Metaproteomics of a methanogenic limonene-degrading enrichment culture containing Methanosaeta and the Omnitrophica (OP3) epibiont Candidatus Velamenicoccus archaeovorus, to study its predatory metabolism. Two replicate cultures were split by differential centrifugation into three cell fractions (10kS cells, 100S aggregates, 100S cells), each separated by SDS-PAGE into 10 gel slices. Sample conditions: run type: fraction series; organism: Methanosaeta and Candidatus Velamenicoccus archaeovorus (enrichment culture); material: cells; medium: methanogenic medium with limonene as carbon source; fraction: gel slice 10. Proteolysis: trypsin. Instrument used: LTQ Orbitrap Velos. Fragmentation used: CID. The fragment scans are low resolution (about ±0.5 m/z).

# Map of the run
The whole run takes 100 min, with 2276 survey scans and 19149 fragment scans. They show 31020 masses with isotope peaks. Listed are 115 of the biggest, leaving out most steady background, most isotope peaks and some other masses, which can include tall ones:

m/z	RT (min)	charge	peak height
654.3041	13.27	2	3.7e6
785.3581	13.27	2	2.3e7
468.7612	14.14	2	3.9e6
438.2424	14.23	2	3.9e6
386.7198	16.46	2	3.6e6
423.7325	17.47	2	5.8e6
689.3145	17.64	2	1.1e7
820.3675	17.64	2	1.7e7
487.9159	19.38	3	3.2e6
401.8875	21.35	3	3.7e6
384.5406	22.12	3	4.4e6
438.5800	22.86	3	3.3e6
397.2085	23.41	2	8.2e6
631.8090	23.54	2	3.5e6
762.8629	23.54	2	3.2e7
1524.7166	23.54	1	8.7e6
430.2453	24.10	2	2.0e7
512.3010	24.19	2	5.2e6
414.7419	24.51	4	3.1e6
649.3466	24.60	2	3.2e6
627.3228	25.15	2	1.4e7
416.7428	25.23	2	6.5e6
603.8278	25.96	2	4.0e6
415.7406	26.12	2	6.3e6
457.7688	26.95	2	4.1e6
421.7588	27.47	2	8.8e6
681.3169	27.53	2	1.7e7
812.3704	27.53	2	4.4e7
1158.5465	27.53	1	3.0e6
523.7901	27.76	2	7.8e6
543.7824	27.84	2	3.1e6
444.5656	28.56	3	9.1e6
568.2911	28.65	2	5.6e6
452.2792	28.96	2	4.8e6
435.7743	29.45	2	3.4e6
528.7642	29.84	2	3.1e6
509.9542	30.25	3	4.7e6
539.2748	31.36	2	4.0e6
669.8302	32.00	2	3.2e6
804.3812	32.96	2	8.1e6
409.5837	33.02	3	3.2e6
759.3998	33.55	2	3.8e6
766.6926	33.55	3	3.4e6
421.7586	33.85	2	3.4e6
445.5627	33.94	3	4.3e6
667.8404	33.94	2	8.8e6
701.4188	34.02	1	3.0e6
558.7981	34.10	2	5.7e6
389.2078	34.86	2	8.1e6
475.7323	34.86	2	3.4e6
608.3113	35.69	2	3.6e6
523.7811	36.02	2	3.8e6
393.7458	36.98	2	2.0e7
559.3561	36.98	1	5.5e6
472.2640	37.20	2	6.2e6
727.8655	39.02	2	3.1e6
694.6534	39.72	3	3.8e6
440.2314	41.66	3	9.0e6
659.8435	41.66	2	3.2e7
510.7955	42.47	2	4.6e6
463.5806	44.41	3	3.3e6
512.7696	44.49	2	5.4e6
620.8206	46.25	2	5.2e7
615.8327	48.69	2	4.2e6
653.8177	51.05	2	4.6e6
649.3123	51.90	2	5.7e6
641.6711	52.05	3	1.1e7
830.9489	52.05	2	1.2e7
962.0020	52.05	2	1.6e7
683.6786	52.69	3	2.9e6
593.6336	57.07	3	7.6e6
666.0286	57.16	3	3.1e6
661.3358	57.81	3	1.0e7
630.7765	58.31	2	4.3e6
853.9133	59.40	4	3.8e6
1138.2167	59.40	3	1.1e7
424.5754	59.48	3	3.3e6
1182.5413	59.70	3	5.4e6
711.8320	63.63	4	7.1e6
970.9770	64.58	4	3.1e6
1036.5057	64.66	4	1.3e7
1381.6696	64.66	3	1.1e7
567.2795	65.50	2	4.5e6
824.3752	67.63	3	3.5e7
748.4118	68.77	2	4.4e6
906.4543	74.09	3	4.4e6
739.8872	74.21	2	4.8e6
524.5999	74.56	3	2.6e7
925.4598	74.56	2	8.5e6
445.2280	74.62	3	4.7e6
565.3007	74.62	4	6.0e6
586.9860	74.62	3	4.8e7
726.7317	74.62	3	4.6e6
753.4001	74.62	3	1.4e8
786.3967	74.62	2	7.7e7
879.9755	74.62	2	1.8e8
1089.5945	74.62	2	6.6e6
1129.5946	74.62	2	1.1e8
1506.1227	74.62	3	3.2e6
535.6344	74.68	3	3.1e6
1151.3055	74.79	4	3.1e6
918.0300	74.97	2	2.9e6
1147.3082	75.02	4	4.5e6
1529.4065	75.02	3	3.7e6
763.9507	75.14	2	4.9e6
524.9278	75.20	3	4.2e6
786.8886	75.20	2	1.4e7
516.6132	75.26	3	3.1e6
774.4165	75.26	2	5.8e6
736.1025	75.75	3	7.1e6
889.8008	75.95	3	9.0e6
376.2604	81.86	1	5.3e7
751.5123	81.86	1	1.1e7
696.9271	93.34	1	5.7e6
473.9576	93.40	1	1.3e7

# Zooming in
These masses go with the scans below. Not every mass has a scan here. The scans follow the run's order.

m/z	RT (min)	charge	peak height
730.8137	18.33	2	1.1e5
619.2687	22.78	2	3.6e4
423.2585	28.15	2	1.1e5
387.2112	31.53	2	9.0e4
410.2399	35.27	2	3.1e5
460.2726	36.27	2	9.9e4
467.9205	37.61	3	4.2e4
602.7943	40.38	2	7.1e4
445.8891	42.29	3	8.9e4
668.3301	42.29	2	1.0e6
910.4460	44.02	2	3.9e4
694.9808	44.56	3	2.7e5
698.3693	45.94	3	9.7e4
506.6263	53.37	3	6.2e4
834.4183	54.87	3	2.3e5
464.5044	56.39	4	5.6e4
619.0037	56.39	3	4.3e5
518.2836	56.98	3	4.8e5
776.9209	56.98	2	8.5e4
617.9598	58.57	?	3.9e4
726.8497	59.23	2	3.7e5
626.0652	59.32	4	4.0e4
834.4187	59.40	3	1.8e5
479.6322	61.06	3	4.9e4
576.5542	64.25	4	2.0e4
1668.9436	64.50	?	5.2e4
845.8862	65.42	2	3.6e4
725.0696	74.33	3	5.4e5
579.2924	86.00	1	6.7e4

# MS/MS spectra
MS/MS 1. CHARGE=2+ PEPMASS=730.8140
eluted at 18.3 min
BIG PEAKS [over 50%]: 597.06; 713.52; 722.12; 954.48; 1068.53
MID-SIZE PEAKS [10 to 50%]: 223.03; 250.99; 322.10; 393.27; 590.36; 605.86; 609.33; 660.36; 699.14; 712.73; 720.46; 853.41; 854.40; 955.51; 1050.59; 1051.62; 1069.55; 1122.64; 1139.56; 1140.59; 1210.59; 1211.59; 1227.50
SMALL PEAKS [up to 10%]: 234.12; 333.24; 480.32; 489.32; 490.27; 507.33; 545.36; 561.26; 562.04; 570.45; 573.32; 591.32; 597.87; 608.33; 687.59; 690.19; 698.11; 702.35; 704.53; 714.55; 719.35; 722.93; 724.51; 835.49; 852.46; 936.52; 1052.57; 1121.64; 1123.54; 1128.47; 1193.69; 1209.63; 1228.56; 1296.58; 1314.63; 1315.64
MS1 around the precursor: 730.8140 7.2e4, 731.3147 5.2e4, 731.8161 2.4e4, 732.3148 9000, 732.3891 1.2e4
Peak identities: 722.12 [parent-H2O^2] | 1068.53 [y9] | 954.48 [y8] | 853.41 [y7] | 1139.56 [y10] | 605.86 [y11^2] | 1210.59 [y11] | 322.10 [b3] | 1069.55 [y9+i] | 1050.59 [y9-H2O] | 393.27 [b4] | 955.51 [y8+i] | 1227.50 [b11] | 854.40 [y7+i] | 1211.59 [y11+i] | 1140.59 [y10+i] | 609.33 [y5] | 223.03 [a2] | 590.36 [b6-H2O] | 561.26 [y10-H2O^2] | 1228.56 [b11+i] | 835.49 [y7-H2O or b8-NH3] | 1121.64 [y10-H2O] | 1314.63 [b12] | 1315.64 [b12+i] | 724.51 [y6] | 852.46 [b8] | 480.32 [y4] | 507.33 [b5] | 490.27 [b5-NH3] | 687.59 [y12^2] | 1128.47 [b10] | 570.45 [y10^2] | 1209.63 [b11-H2O] | 333.24 [y3] | 719.35 [b7-H2O] | 608.33 [b6] | 1296.58 [b12-H2O] | 936.52 [y8-H2O] | 489.32 [b5-H2O]
Candidate peptides:
* SYAANTEDEM(+15.99)VSK (prob. 0.99)

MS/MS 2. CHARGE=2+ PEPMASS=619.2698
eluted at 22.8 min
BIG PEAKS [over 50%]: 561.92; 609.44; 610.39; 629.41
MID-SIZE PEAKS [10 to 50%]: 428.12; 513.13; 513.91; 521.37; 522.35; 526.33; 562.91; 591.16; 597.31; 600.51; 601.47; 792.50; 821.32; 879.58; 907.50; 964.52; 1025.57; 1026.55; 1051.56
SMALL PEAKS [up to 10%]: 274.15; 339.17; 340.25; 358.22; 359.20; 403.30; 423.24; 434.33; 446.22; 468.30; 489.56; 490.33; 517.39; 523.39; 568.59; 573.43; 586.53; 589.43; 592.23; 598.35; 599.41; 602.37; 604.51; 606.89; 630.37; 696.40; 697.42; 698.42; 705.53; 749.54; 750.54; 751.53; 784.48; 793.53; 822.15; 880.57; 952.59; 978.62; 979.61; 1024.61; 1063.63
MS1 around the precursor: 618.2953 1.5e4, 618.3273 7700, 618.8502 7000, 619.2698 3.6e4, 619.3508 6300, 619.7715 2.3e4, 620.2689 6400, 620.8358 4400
Peak identities: 629.41 [y5] | 610.39 [parent-H2O^2] | 609.44 [b6] | 526.33 [y9^2] | 792.50 [y6] | 964.52 [y8] | 591.16 [y10^2 or b6-H2O] | 1051.56 [y9] | 907.50 [y7] | 446.22 [b5] | 517.39 [y9-H2O^2] | 274.15 [b3] | 630.37 [y5+i] | 793.53 [y6+i] | 403.30 [y3] | 1063.63 [b10]
Candidate peptides:
* GESGDYPEEVR (prob. 0.99)

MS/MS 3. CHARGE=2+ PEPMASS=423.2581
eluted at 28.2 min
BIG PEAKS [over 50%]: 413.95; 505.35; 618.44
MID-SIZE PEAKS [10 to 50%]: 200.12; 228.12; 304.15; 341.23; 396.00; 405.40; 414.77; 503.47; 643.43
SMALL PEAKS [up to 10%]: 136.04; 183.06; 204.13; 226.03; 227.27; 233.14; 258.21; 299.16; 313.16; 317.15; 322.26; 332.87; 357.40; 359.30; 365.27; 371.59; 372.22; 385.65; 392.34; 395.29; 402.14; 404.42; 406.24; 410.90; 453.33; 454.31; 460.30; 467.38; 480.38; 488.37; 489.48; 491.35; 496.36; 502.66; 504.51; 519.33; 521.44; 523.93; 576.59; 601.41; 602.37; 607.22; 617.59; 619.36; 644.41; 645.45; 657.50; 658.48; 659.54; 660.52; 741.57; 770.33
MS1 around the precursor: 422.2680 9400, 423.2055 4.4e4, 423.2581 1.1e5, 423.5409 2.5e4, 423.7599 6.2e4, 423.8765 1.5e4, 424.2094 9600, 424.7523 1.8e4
Peak identities: 618.44 [y6] | 413.95 [parent-H2O^2] | 505.35 [y5] | 341.23 [b3] | 228.12 [b2] | 200.12 [a2] | 601.41 [y6-NH3] | 392.34 [y4] | 619.36 [y6+i] | 602.37 [y6-NH3+i] | 204.13 [y2]
Candidate peptides:
* NLILSTGK (prob. 0.85)

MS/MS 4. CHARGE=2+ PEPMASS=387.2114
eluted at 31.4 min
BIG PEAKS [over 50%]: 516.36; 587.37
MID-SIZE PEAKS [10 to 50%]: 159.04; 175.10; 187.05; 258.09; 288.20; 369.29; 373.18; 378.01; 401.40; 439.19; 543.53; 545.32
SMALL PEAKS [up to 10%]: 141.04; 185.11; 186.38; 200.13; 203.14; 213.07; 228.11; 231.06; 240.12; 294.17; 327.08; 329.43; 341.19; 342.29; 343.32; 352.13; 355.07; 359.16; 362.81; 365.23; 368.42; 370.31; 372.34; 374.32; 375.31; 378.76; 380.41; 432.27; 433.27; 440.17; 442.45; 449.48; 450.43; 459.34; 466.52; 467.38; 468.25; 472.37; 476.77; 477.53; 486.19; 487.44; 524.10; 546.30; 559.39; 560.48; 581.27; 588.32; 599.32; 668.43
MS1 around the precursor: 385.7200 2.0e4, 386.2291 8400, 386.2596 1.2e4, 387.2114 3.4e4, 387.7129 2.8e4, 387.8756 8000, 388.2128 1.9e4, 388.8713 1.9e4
Peak identities: 587.37 [y5] | 516.36 [y4] | 378.01 [parent-H2O^2] | 187.05 [b2] | 159.04 [a2] | 258.09 [b3] | 401.40 [y3] | 288.20 [y2] | 175.10 [y1] | 373.18 [b4] | 486.19 [b5] | 599.32 [b6] | 468.25 [b5-H2O] | 581.27 [b6-H2O] | 240.12 [b3-H2O] | 374.32 [b4+i] | 588.32 [y5+i]
Candidate peptides:
* DAADLIR (prob. 0.99)

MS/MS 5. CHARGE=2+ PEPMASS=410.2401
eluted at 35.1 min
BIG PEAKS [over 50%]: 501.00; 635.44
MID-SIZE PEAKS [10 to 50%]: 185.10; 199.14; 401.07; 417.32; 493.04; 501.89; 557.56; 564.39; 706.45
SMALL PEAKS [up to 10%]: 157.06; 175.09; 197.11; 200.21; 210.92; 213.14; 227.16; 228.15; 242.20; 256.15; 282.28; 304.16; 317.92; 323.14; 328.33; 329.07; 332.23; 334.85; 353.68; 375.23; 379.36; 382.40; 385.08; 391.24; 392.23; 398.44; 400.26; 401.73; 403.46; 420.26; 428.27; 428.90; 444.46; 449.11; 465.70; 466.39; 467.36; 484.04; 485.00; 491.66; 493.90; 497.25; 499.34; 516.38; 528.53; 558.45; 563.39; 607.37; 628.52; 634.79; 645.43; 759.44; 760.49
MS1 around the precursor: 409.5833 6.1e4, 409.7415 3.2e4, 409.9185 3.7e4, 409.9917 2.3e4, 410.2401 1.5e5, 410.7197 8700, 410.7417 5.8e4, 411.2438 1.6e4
Peak identities: 635.44 [y5] | 185.10 [b2] | 564.39 [y4] | 706.45 [y6] | 401.07 [parent-H2O^2] | 417.32 [y3] | 157.06 [y1-H2O or a2] | 256.15 [b3] | 304.16 [y2] | 516.38 [b5]
Candidate peptides:
* IAAFLER (prob. 0.99)

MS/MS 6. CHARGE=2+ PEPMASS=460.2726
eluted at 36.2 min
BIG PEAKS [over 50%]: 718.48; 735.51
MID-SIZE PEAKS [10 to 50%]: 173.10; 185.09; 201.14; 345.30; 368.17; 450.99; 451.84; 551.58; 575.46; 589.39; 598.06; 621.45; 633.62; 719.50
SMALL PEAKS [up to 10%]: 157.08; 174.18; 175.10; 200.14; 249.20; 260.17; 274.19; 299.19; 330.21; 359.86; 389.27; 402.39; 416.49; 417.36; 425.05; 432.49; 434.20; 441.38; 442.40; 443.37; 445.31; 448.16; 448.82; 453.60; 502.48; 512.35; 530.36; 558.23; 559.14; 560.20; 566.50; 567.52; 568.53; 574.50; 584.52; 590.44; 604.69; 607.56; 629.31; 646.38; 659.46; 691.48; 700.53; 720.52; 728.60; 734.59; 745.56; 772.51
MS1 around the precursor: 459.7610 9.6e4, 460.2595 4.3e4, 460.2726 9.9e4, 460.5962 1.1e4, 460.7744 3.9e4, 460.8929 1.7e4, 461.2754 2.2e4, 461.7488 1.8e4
Peak identities: 735.51 [y6] | 450.99 [parent-H2O^2] | 621.45 [y5] | 345.30 [y3] | 575.46 [b5] | 368.17 [y6^2] | 185.09 [b2] | 646.38 [b6] | 274.19 [y2] | 299.19 [b3] | 558.23 [b5-NH3] | 175.10 [y1] | 629.31 [b6-NH3] | 445.31 [b4-NH3] | 745.56 [b7]
Candidate peptides:
* ALNYLAVR (prob. 0.98)

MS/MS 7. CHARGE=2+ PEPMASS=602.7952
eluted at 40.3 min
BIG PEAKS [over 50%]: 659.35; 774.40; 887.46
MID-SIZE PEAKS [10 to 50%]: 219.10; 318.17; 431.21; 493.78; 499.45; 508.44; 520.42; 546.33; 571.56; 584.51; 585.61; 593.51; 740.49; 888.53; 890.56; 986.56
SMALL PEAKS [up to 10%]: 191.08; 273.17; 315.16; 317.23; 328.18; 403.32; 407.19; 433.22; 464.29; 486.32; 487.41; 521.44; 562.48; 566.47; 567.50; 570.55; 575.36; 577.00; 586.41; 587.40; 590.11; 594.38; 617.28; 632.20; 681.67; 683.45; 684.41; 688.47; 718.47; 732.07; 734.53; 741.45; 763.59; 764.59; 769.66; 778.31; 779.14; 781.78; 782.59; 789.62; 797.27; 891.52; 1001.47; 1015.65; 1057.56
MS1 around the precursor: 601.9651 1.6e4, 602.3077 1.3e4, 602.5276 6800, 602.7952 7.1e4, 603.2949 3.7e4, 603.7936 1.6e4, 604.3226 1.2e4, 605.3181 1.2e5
Peak identities: 887.46 [y9] | 774.40 [y8] | 659.35 [y7] | 593.51 [parent-H2O^2] | 986.56 [y10] | 546.33 [b5] | 318.17 [b3] | 493.78 [y10^2] | 431.21 [b4] | 219.10 [b2] | 888.53 [y9+i] | 191.08 [a2] | 403.32 [a4] | 1001.47 [b10]
Candidate peptides:
* AFVIDPGDDAGK (prob. 0.99)

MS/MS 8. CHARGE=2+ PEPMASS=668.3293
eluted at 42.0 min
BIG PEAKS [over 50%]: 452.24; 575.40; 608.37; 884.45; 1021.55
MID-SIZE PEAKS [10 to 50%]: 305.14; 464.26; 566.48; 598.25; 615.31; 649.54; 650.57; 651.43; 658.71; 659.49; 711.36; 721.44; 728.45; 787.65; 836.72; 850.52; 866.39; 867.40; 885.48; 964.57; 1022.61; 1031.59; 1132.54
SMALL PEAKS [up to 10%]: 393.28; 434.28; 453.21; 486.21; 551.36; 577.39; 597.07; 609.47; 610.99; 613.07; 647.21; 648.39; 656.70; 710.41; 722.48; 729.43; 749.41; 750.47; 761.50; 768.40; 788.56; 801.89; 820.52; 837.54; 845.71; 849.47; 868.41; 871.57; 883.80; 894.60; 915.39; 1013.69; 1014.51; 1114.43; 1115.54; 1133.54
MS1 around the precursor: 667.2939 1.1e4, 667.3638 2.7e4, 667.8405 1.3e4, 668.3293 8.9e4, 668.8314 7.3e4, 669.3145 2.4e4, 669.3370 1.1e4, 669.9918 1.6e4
Peak identities: 452.24 [y4] | 608.37 [y6] | 884.45 [b9] | 575.40 [y11^2] | 1021.55 [y10] | 659.49 [parent-H2O^2] | 721.44 [y7] | 867.40 [b9-NH3] | 728.45 [b7] | 711.36 [b7-NH3] | 615.31 [b6] | 1031.59 [b10] | 850.52 [y8] | 566.48 [y11-H2O^2] | 1132.54 [b11] | 866.39 [b9-H2O] | 964.57 [y9] | 598.25 [b6-NH3] | 885.48 [b9+i] | 305.14 [y3] | 1022.61 [y10+i] | 1014.51 [b10-NH3] | 551.36 [y5] | 710.41 [b7-H2O] | 610.99 [y12^2] | 453.21 [y4+i] | 722.48 [y7+i] | 868.41 [b9-NH3+i] | 434.28 [y4-H2O] | 768.40 [b8-NH3] | 609.47 [y6+i] | 1133.54 [b11+i] | 1115.54 [b11-NH3] | 729.43 [b7+i] | 486.21 [b5]
Candidate peptides:
* DAQGNEIGVFTGK (prob. 0.99)

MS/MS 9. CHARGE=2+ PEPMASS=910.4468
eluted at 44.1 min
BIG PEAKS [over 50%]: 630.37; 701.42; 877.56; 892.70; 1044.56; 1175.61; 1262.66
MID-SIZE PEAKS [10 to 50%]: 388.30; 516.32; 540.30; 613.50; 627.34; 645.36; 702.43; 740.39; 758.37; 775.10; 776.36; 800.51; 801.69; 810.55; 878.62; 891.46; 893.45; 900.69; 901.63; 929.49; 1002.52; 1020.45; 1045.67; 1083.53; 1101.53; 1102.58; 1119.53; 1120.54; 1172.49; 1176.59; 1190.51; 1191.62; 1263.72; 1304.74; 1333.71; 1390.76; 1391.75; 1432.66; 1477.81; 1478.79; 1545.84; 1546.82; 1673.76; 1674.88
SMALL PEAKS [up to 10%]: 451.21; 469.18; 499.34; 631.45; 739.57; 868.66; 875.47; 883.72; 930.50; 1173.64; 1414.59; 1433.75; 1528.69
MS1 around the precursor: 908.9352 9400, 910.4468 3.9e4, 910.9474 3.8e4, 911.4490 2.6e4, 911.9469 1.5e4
Peak identities: 701.42 [y6] | 1262.66 [y11] | 630.37 [y5] | 1044.56 [y9] | 1175.61 [y10] | 1119.53 [b12] | 1190.51 [b13] | 1390.76 [y13] | 800.51 [y7] | 1101.53 [b12-H2O] | 891.46 [b10] | 810.55 [y16^2] | 775.10 [y15^2] | 929.49 [y8] | 1263.72 [y11+i] | 1432.66 [b15] | 1172.49 [b13-H2O] | 1020.45 [b11] | 1477.81 [y14] | 1045.67 [y9+i] | 1304.74 [b14] | 758.37 [b9-H2O] | 1673.76 [b17] | 1333.71 [y12] | 1002.52 [b11-H2O] | 627.34 [b8-H2O] | 540.30 [b7-H2O] | 516.32 [y4] | 1545.84 [b16] | 1391.75 [y13+i] | 388.30 [y3] | 702.43 [y6+i] | 1120.54 [b12+i] | 1176.59 [y10+i] | 776.36 [b9] | 1546.82 [b16+i] | 1674.88 [b17+i] | 1191.62 [b13+i] | 1478.79 [y14+i] | 1102.58 [b12-H2O+i] | 645.36 [b8] | 1528.69 [b16-NH3] | 631.45 [y5+i] | 469.18 [b6-H2O] | 1414.59 [b15-H2O] | 1433.75 [b15+i] | 739.57 [y14^2] | 930.50 [y8+i] | 1173.64 [b13-H2O+i] | 499.34 [y4-NH3]
Candidate peptides:
* SLAASGASMDEVANQIQK (prob. 0.99)

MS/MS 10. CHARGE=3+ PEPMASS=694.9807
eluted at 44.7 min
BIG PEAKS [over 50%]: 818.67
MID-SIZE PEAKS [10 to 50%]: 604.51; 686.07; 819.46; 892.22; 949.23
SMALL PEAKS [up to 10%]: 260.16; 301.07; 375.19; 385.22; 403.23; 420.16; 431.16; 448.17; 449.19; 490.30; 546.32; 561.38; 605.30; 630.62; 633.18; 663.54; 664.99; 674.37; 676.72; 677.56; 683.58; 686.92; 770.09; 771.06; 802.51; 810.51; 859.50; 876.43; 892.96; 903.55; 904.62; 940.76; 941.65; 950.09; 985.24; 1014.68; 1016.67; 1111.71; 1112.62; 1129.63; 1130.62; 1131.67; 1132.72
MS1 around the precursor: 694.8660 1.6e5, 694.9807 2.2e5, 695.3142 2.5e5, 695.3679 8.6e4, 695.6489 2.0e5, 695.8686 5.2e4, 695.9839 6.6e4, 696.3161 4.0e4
Peak identities: 818.67 [y14^2] | 892.22 [y15^2] | 949.23 [y16^2] | 604.51 [y10^2] | 448.17 [b4] | 431.16 [b4-NH3] | 770.09 [y13^2] | 985.24 [y17^2] | 301.07 [b3] | 420.16 [a4] | 449.19 [b4+i]
Candidate peptides:
* NAN(+0.98)FPYPAPPKETDDYDK (prob. 0.65)
* N(+0.98)ANFPYPAPPKETDDYDK (prob. 0.20)

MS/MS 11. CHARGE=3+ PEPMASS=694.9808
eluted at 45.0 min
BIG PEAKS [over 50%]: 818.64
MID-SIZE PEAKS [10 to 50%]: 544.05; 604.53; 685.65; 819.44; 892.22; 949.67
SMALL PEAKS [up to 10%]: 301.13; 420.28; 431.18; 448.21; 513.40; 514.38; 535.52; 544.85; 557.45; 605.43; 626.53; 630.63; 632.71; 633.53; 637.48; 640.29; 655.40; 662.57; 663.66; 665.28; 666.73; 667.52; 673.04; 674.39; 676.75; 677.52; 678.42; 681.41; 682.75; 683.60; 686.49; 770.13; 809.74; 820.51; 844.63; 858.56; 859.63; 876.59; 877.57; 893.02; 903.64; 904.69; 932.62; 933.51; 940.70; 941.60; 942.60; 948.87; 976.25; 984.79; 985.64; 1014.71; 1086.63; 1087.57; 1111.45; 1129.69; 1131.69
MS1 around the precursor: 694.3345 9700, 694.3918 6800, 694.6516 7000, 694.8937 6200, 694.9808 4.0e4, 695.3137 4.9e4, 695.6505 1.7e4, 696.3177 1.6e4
Peak identities: 818.64 [y14^2] | 892.22 [y15^2] | 604.53 [y10^2] | 448.21 [b4] | 948.87 [y16^2] | 770.13 [y13^2] | 431.18 [b4-NH3] | 301.13 [b3]
Candidate peptides:
* N(+0.98)ANFPYPAPPKETDDYDK (prob. 0.45)
* NAN(+0.98)FPYPAPPKETDDYDK (prob. 0.40)

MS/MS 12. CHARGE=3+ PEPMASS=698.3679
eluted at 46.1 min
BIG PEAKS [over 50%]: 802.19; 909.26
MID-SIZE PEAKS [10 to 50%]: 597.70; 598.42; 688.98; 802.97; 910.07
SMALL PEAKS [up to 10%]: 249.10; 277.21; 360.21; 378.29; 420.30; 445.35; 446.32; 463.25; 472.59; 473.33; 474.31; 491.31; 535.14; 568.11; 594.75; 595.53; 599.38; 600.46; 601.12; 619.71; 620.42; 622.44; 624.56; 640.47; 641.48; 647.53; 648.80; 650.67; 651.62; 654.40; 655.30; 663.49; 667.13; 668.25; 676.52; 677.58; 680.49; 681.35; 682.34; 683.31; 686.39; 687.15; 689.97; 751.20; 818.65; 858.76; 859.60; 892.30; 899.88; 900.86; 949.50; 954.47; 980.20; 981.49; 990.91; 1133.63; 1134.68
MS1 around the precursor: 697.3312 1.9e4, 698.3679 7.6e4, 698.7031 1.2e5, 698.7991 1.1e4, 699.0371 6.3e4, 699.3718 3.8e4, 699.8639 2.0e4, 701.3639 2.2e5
Peak identities: -
Candidate peptides: not identified

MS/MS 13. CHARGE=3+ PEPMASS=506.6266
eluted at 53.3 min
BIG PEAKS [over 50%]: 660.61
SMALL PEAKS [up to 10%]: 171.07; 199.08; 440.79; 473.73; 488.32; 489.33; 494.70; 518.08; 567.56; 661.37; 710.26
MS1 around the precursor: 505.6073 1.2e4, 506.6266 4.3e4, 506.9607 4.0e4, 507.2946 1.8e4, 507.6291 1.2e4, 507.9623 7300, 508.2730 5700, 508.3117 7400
Peak identities: 660.61 [y11^2] | 567.56 [y10^2] | 440.79 [y11^3] | 199.08 [b2] | 710.26 [y12^2] | 171.07 [a2]
Candidate peptides:
* VVWVRPSVFVMAK (prob. 0.90)

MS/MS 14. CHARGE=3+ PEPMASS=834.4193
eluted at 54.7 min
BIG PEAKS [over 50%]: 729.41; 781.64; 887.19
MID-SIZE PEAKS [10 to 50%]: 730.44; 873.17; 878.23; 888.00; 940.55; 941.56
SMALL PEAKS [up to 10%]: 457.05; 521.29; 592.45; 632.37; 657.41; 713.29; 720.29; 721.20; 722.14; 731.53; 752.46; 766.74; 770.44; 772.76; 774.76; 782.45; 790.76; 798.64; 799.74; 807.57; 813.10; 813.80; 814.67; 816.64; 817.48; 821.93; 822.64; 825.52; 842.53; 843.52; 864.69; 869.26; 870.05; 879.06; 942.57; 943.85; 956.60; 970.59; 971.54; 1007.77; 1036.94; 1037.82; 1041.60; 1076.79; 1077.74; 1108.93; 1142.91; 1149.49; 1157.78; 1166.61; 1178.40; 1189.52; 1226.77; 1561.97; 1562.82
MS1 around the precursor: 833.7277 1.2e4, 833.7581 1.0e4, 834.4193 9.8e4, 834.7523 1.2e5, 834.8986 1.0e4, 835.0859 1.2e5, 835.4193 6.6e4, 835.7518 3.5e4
Peak identities: 887.19 [b16^2] | 729.41 [y7] | 781.64 [y14^2] | 940.55 [b9] | 878.23 [b16-H2O^2 or y16-NH3^2] | 941.56 [b9+i] | 1142.91 [b21^2] | 970.59 [y9] | 1007.77 [y18^2] | 842.53 [y8] | 1041.60 [y10] | 971.54 [y9+i] | 521.29 [y10^2] | 657.41 [b12^2] | 632.37 [y6] | 843.52 [y8+i]
Candidate peptides:
* GIDTTKNPIPFEM(+15.99)AQIPGPEMAK (prob. 0.55)
* AVDTTKNPIPFEM(+15.99)AQIPGPEMAK (prob. 0.30)

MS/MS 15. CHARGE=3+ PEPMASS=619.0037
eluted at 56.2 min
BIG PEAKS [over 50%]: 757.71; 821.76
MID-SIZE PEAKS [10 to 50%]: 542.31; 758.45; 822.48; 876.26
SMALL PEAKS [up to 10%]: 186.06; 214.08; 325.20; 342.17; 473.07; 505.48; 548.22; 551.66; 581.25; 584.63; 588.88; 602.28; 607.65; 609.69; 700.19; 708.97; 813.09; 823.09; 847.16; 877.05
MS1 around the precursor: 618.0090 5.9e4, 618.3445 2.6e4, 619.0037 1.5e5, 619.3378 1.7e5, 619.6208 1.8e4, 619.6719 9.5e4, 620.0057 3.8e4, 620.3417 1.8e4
Peak identities: 821.76 [y13^2] | 757.71 [y12^2] | 548.22 [y13^3] | 342.17 [b3] | 581.25 [y14^3] | 214.08 [b2] | 186.06 [a2]
Candidate peptides:
* NVQPWEFVVVTQRPR (prob. 0.90)

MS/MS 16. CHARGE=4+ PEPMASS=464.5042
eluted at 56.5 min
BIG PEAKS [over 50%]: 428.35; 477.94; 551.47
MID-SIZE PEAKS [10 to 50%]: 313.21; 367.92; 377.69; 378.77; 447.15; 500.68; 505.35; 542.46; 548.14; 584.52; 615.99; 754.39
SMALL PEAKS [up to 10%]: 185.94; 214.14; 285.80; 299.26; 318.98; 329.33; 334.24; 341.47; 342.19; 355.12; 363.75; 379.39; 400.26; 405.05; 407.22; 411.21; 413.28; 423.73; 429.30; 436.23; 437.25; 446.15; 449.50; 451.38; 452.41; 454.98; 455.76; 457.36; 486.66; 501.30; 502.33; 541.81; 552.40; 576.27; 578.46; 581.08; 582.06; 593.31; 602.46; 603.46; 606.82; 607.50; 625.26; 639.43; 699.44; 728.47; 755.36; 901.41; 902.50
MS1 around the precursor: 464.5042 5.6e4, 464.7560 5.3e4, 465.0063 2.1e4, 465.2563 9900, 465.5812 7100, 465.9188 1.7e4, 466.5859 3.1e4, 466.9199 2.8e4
The same neutral mass as scan 15, in a different charge state and at about the same time. Shared peaks include that scan's b2, b3 and y13^3.
Peak identities: 551.47 [y9^2] | 428.35 [y3 or y7^2] | 477.94 [y8^2] | 615.99 [y10^2] | 367.92 [y9^3] | 754.39 [b6] | 377.69 [b6^2] | 548.14 [y13^3] | 500.68 [b8^2] | 505.35 [y12^3] | 901.41 [b7] | 318.98 [y8^3] | 451.38 [b7^2] | 625.26 [b5] | 342.19 [b3] | 755.36 [b6+i] | 902.50 [b7+i] | 214.14 [b2]
Candidate peptides:
* NVQPWEFVVVTQRPR (prob. 0.99)

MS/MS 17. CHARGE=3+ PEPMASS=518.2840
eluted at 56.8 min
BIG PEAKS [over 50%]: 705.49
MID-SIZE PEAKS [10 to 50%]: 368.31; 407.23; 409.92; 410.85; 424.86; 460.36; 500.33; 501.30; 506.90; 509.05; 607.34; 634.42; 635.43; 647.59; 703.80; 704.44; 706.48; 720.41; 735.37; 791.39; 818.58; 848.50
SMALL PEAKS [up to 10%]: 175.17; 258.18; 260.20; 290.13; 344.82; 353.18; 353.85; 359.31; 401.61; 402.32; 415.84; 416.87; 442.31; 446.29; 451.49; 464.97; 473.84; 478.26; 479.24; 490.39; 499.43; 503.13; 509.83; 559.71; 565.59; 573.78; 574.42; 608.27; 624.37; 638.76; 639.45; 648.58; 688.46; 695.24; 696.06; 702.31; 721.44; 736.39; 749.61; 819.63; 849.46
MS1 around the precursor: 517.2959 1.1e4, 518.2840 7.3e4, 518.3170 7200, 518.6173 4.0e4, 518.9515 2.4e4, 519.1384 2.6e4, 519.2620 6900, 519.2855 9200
Peak identities: 705.49 [y6] | 634.42 [y5] | 735.37 [b6] | 424.86 [b7^2] | 703.80 [b12^2 or y12-H2O^2] | 368.31 [b6^2] | 706.48 [y6+i] | 460.36 [b8^2 or b4-H2O] | 818.58 [y7] | 409.92 [y7^2] | 647.59 [b11^2] | 607.34 [b5] | 848.50 [b7] | 407.23 [y3] | 635.43 [y5+i] | 473.84 [y8^2] | 736.39 [b6+i] | 415.84 [b7-H2O^2] | 478.26 [b4] | 819.63 [y7+i] | 608.27 [b5+i] | 260.20 [y2] | 849.46 [b7+i] | 688.46 [y6-NH3] | 258.18 [b2] | 479.24 [b4+i]
Candidate peptides:
* KEGYEQIANIFIK (prob. 0.99)

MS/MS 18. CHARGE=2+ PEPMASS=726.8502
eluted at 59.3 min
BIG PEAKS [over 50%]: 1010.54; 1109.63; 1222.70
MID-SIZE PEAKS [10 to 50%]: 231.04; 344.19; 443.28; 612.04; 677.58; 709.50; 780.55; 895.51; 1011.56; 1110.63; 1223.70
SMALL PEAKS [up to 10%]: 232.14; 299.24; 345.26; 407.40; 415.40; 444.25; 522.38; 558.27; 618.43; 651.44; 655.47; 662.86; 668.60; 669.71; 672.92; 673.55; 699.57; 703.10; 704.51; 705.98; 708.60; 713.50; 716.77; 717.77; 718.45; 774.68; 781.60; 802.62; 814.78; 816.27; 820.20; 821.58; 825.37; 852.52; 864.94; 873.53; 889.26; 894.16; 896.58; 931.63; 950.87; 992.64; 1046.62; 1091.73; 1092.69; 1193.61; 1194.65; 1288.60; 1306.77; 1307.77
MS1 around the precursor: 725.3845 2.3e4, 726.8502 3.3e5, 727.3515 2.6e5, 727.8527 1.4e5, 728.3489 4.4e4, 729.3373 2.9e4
Peak identities: 1109.63 [y9] | 1010.54 [y8] | 1222.70 [y10] | 612.04 [y10^2] | 1223.70 [y10+i] | 1110.63 [y9+i] | 1011.56 [y8+i] | 895.51 [y7] | 344.19 [b3] | 677.58 [y11^2] | 231.04 [b2] | 443.28 [b4] | 780.55 [y6] | 896.58 [y7+i] | 1306.77 [b11] | 522.38 [y4] | 558.27 [b5] | 415.40 [a4] | 651.44 [y5] | 1046.62 [b9] | 673.55 [b6] | 1193.61 [b10] | 1307.77 [b11+i] | 931.63 [b8] | 992.64 [y8-H2O] | 781.60 [y6+i] | 1194.65 [b10+i] | 407.40 [y3] | 444.25 [b4+i] | 1091.73 [y9-H2O] | 655.47 [b6-H2O] | 1092.69 [y9-H2O+i]
Candidate peptides:
* VMIVDDEEDFLK (prob. 0.99)

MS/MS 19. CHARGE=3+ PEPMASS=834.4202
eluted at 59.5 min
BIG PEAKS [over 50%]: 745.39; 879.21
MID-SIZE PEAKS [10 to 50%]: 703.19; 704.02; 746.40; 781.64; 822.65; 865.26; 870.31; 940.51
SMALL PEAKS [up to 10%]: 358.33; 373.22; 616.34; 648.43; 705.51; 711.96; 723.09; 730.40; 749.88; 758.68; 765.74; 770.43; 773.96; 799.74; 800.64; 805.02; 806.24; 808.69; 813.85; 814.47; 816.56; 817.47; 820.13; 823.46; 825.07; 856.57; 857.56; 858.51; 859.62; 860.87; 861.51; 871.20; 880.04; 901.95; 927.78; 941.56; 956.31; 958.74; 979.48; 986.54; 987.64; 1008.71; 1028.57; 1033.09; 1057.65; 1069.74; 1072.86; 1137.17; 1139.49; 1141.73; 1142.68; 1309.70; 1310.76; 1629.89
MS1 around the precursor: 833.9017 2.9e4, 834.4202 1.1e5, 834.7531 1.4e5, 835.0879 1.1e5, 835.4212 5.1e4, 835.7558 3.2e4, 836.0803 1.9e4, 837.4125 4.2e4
Peak identities: 879.21 [b16^2] | 745.39 [y7] | 746.40 [y7+i] | 940.51 [b9] | 822.65 [b15^2] | 870.31 [b16-H2O^2] | 781.64 [y14^2] | 858.51 [y8] | 986.54 [y9] | 758.68 [b14^2] | 1142.68 [b21^2] | 941.56 [b9+i] | 987.64 [y9+i] | 927.78 [b17^2] | 616.34 [b6] | 730.40 [b7] | 373.22 [y7^2] | 859.62 [y8+i]
Candidate peptides:
* GIDTTKNPIPFEMAQIPGPEM(+15.99)AK (prob. 0.85)
* AVDTTKNPIPFEMAQIPGPEM(+15.99)AK (prob. 0.05)

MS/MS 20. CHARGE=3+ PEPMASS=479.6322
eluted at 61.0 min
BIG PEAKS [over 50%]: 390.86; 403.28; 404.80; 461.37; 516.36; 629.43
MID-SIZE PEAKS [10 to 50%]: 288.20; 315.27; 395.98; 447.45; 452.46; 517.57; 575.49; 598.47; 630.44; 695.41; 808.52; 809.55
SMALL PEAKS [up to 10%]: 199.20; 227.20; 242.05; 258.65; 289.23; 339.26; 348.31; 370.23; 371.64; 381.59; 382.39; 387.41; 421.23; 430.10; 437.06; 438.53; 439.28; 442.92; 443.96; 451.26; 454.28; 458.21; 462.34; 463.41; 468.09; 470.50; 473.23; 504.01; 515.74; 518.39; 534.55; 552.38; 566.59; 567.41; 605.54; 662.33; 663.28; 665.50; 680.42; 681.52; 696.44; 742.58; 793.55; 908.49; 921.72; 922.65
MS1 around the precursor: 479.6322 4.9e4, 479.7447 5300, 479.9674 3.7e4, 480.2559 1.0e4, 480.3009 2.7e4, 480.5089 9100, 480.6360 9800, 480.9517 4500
Peak identities: 461.37 [b8^2] | 629.43 [y5] | 516.36 [y4] | 404.80 [b7^2] | 403.28 [y3] | 575.49 [b10^2] | 808.52 [b7] | 288.20 [y2] | 315.27 [y5^2] | 598.47 [y10^2] | 695.41 [b6] | 630.44 [y5+i] | 809.55 [b7+i] | 395.98 [b7-H2O^2] | 452.46 [b8-H2O^2] | 921.72 [b8] | 371.64 [y6^2] | 696.44 [b6+i] | 370.23 [b3] | 348.31 [b6^2] | 534.55 [y9^2] | 922.65 [b8+i] | 742.58 [y6]
Candidate peptides:
* LQKPDLILLDLR (prob. 0.99)

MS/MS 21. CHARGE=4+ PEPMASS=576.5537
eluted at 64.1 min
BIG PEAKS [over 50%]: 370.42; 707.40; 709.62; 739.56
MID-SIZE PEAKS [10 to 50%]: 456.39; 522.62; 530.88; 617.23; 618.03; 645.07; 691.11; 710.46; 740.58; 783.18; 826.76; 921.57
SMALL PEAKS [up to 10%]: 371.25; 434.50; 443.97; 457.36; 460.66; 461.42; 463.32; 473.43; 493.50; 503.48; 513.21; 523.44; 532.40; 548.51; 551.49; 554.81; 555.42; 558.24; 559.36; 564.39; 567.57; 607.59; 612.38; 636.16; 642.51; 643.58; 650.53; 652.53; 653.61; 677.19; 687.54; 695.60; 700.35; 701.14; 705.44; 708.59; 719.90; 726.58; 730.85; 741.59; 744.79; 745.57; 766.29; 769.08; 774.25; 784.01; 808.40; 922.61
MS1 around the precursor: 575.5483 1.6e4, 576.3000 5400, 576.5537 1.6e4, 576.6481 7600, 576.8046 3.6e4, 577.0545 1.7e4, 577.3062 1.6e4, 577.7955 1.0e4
Peak identities: 709.62 [b13^2] | 707.40 [y18^3] | 370.42 [y6^2] | 739.56 [y6] | 783.18 [b14^2] | 740.58 [y6+i] | 826.76 [y13^2] | 456.39 [y4] | 645.07 [b12^2] | 642.51 [y5] | 652.53 [b7] | 457.36 [y4+i] | 643.58 [y5+i] | 653.61 [b7+i]
Candidate peptides:
* IAPVAAEYDKTEEFPWPIVK (prob. 0.99)

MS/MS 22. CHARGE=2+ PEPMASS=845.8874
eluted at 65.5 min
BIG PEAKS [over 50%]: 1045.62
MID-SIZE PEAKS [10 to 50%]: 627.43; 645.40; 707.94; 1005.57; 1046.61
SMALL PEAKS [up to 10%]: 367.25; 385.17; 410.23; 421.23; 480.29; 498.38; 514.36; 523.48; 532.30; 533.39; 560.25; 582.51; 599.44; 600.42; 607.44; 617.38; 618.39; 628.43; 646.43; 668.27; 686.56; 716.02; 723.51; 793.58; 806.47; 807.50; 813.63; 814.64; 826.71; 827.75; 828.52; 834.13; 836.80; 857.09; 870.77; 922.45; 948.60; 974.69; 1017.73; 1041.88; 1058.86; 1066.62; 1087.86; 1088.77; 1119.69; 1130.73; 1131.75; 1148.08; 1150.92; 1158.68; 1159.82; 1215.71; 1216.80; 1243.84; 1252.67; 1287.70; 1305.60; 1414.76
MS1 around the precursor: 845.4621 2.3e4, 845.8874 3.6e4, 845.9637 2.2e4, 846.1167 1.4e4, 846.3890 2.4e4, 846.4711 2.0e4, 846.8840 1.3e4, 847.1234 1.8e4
Peak identities: 707.94 [y11^2] | 1005.57 [y7] | 1414.76 [y11] | 836.80 [parent-H2O^2]
Candidate peptides:
* EM(+15.99)PPTNPDWWFVR (prob. 0.98)

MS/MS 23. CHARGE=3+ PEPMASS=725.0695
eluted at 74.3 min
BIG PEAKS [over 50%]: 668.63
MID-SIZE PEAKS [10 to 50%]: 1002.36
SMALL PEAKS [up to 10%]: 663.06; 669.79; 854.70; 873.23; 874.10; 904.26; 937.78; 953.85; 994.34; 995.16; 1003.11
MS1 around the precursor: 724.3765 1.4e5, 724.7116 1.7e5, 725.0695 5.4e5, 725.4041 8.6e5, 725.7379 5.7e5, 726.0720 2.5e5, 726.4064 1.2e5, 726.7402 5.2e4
Peak identities: 668.63 [y18^3] | 1002.36 [y18^2] | 854.70 [y15^2]
Candidate peptides:
* GIPVVFLSVLAQKEDIEMGK (prob. 0.60)

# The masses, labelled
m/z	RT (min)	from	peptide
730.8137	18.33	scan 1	SYAANTEDEM(+15.99)VSK
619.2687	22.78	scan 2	GESGDYPEEVR
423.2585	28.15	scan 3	NLILSTGK
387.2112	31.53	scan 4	DAADLIR
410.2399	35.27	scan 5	IAAFLER
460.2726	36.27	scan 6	ALNYLAVR
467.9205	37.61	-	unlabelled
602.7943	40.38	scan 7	AFVIDPGDDAGK
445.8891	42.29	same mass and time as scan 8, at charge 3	DAQGNEIGVFTGK
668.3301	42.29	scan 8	DAQGNEIGVFTGK
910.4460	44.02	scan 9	SLAASGASMDEVANQIQK
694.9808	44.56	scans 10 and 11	NAN(+0.98)FPYPAPPKETDDYDK (site uncertain)
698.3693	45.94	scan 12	unlabelled
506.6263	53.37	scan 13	VVWVRPSVFVMAK
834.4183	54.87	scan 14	GIDTTKNPIPFEM(+15.99)AQIPGPEMAK (uncertain)
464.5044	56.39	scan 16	NVQPWEFVVVTQRPR
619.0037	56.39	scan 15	NVQPWEFVVVTQRPR
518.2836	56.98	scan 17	KEGYEQIANIFIK
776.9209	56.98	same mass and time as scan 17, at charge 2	KEGYEQIANIFIK
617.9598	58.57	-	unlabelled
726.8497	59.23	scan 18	VMIVDDEEDFLK
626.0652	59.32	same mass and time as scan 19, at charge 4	GIDTTKNPIPFEMAQIPGPEM(+15.99)AK
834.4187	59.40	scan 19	GIDTTKNPIPFEMAQIPGPEM(+15.99)AK
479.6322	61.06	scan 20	LQKPDLILLDLR
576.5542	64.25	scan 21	IAPVAAEYDKTEEFPWPIVK
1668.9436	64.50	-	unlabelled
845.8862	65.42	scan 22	EM(+15.99)PPTNPDWWFVR
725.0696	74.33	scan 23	GIPVVFLSVLAQKEDIEMGK (uncertain)
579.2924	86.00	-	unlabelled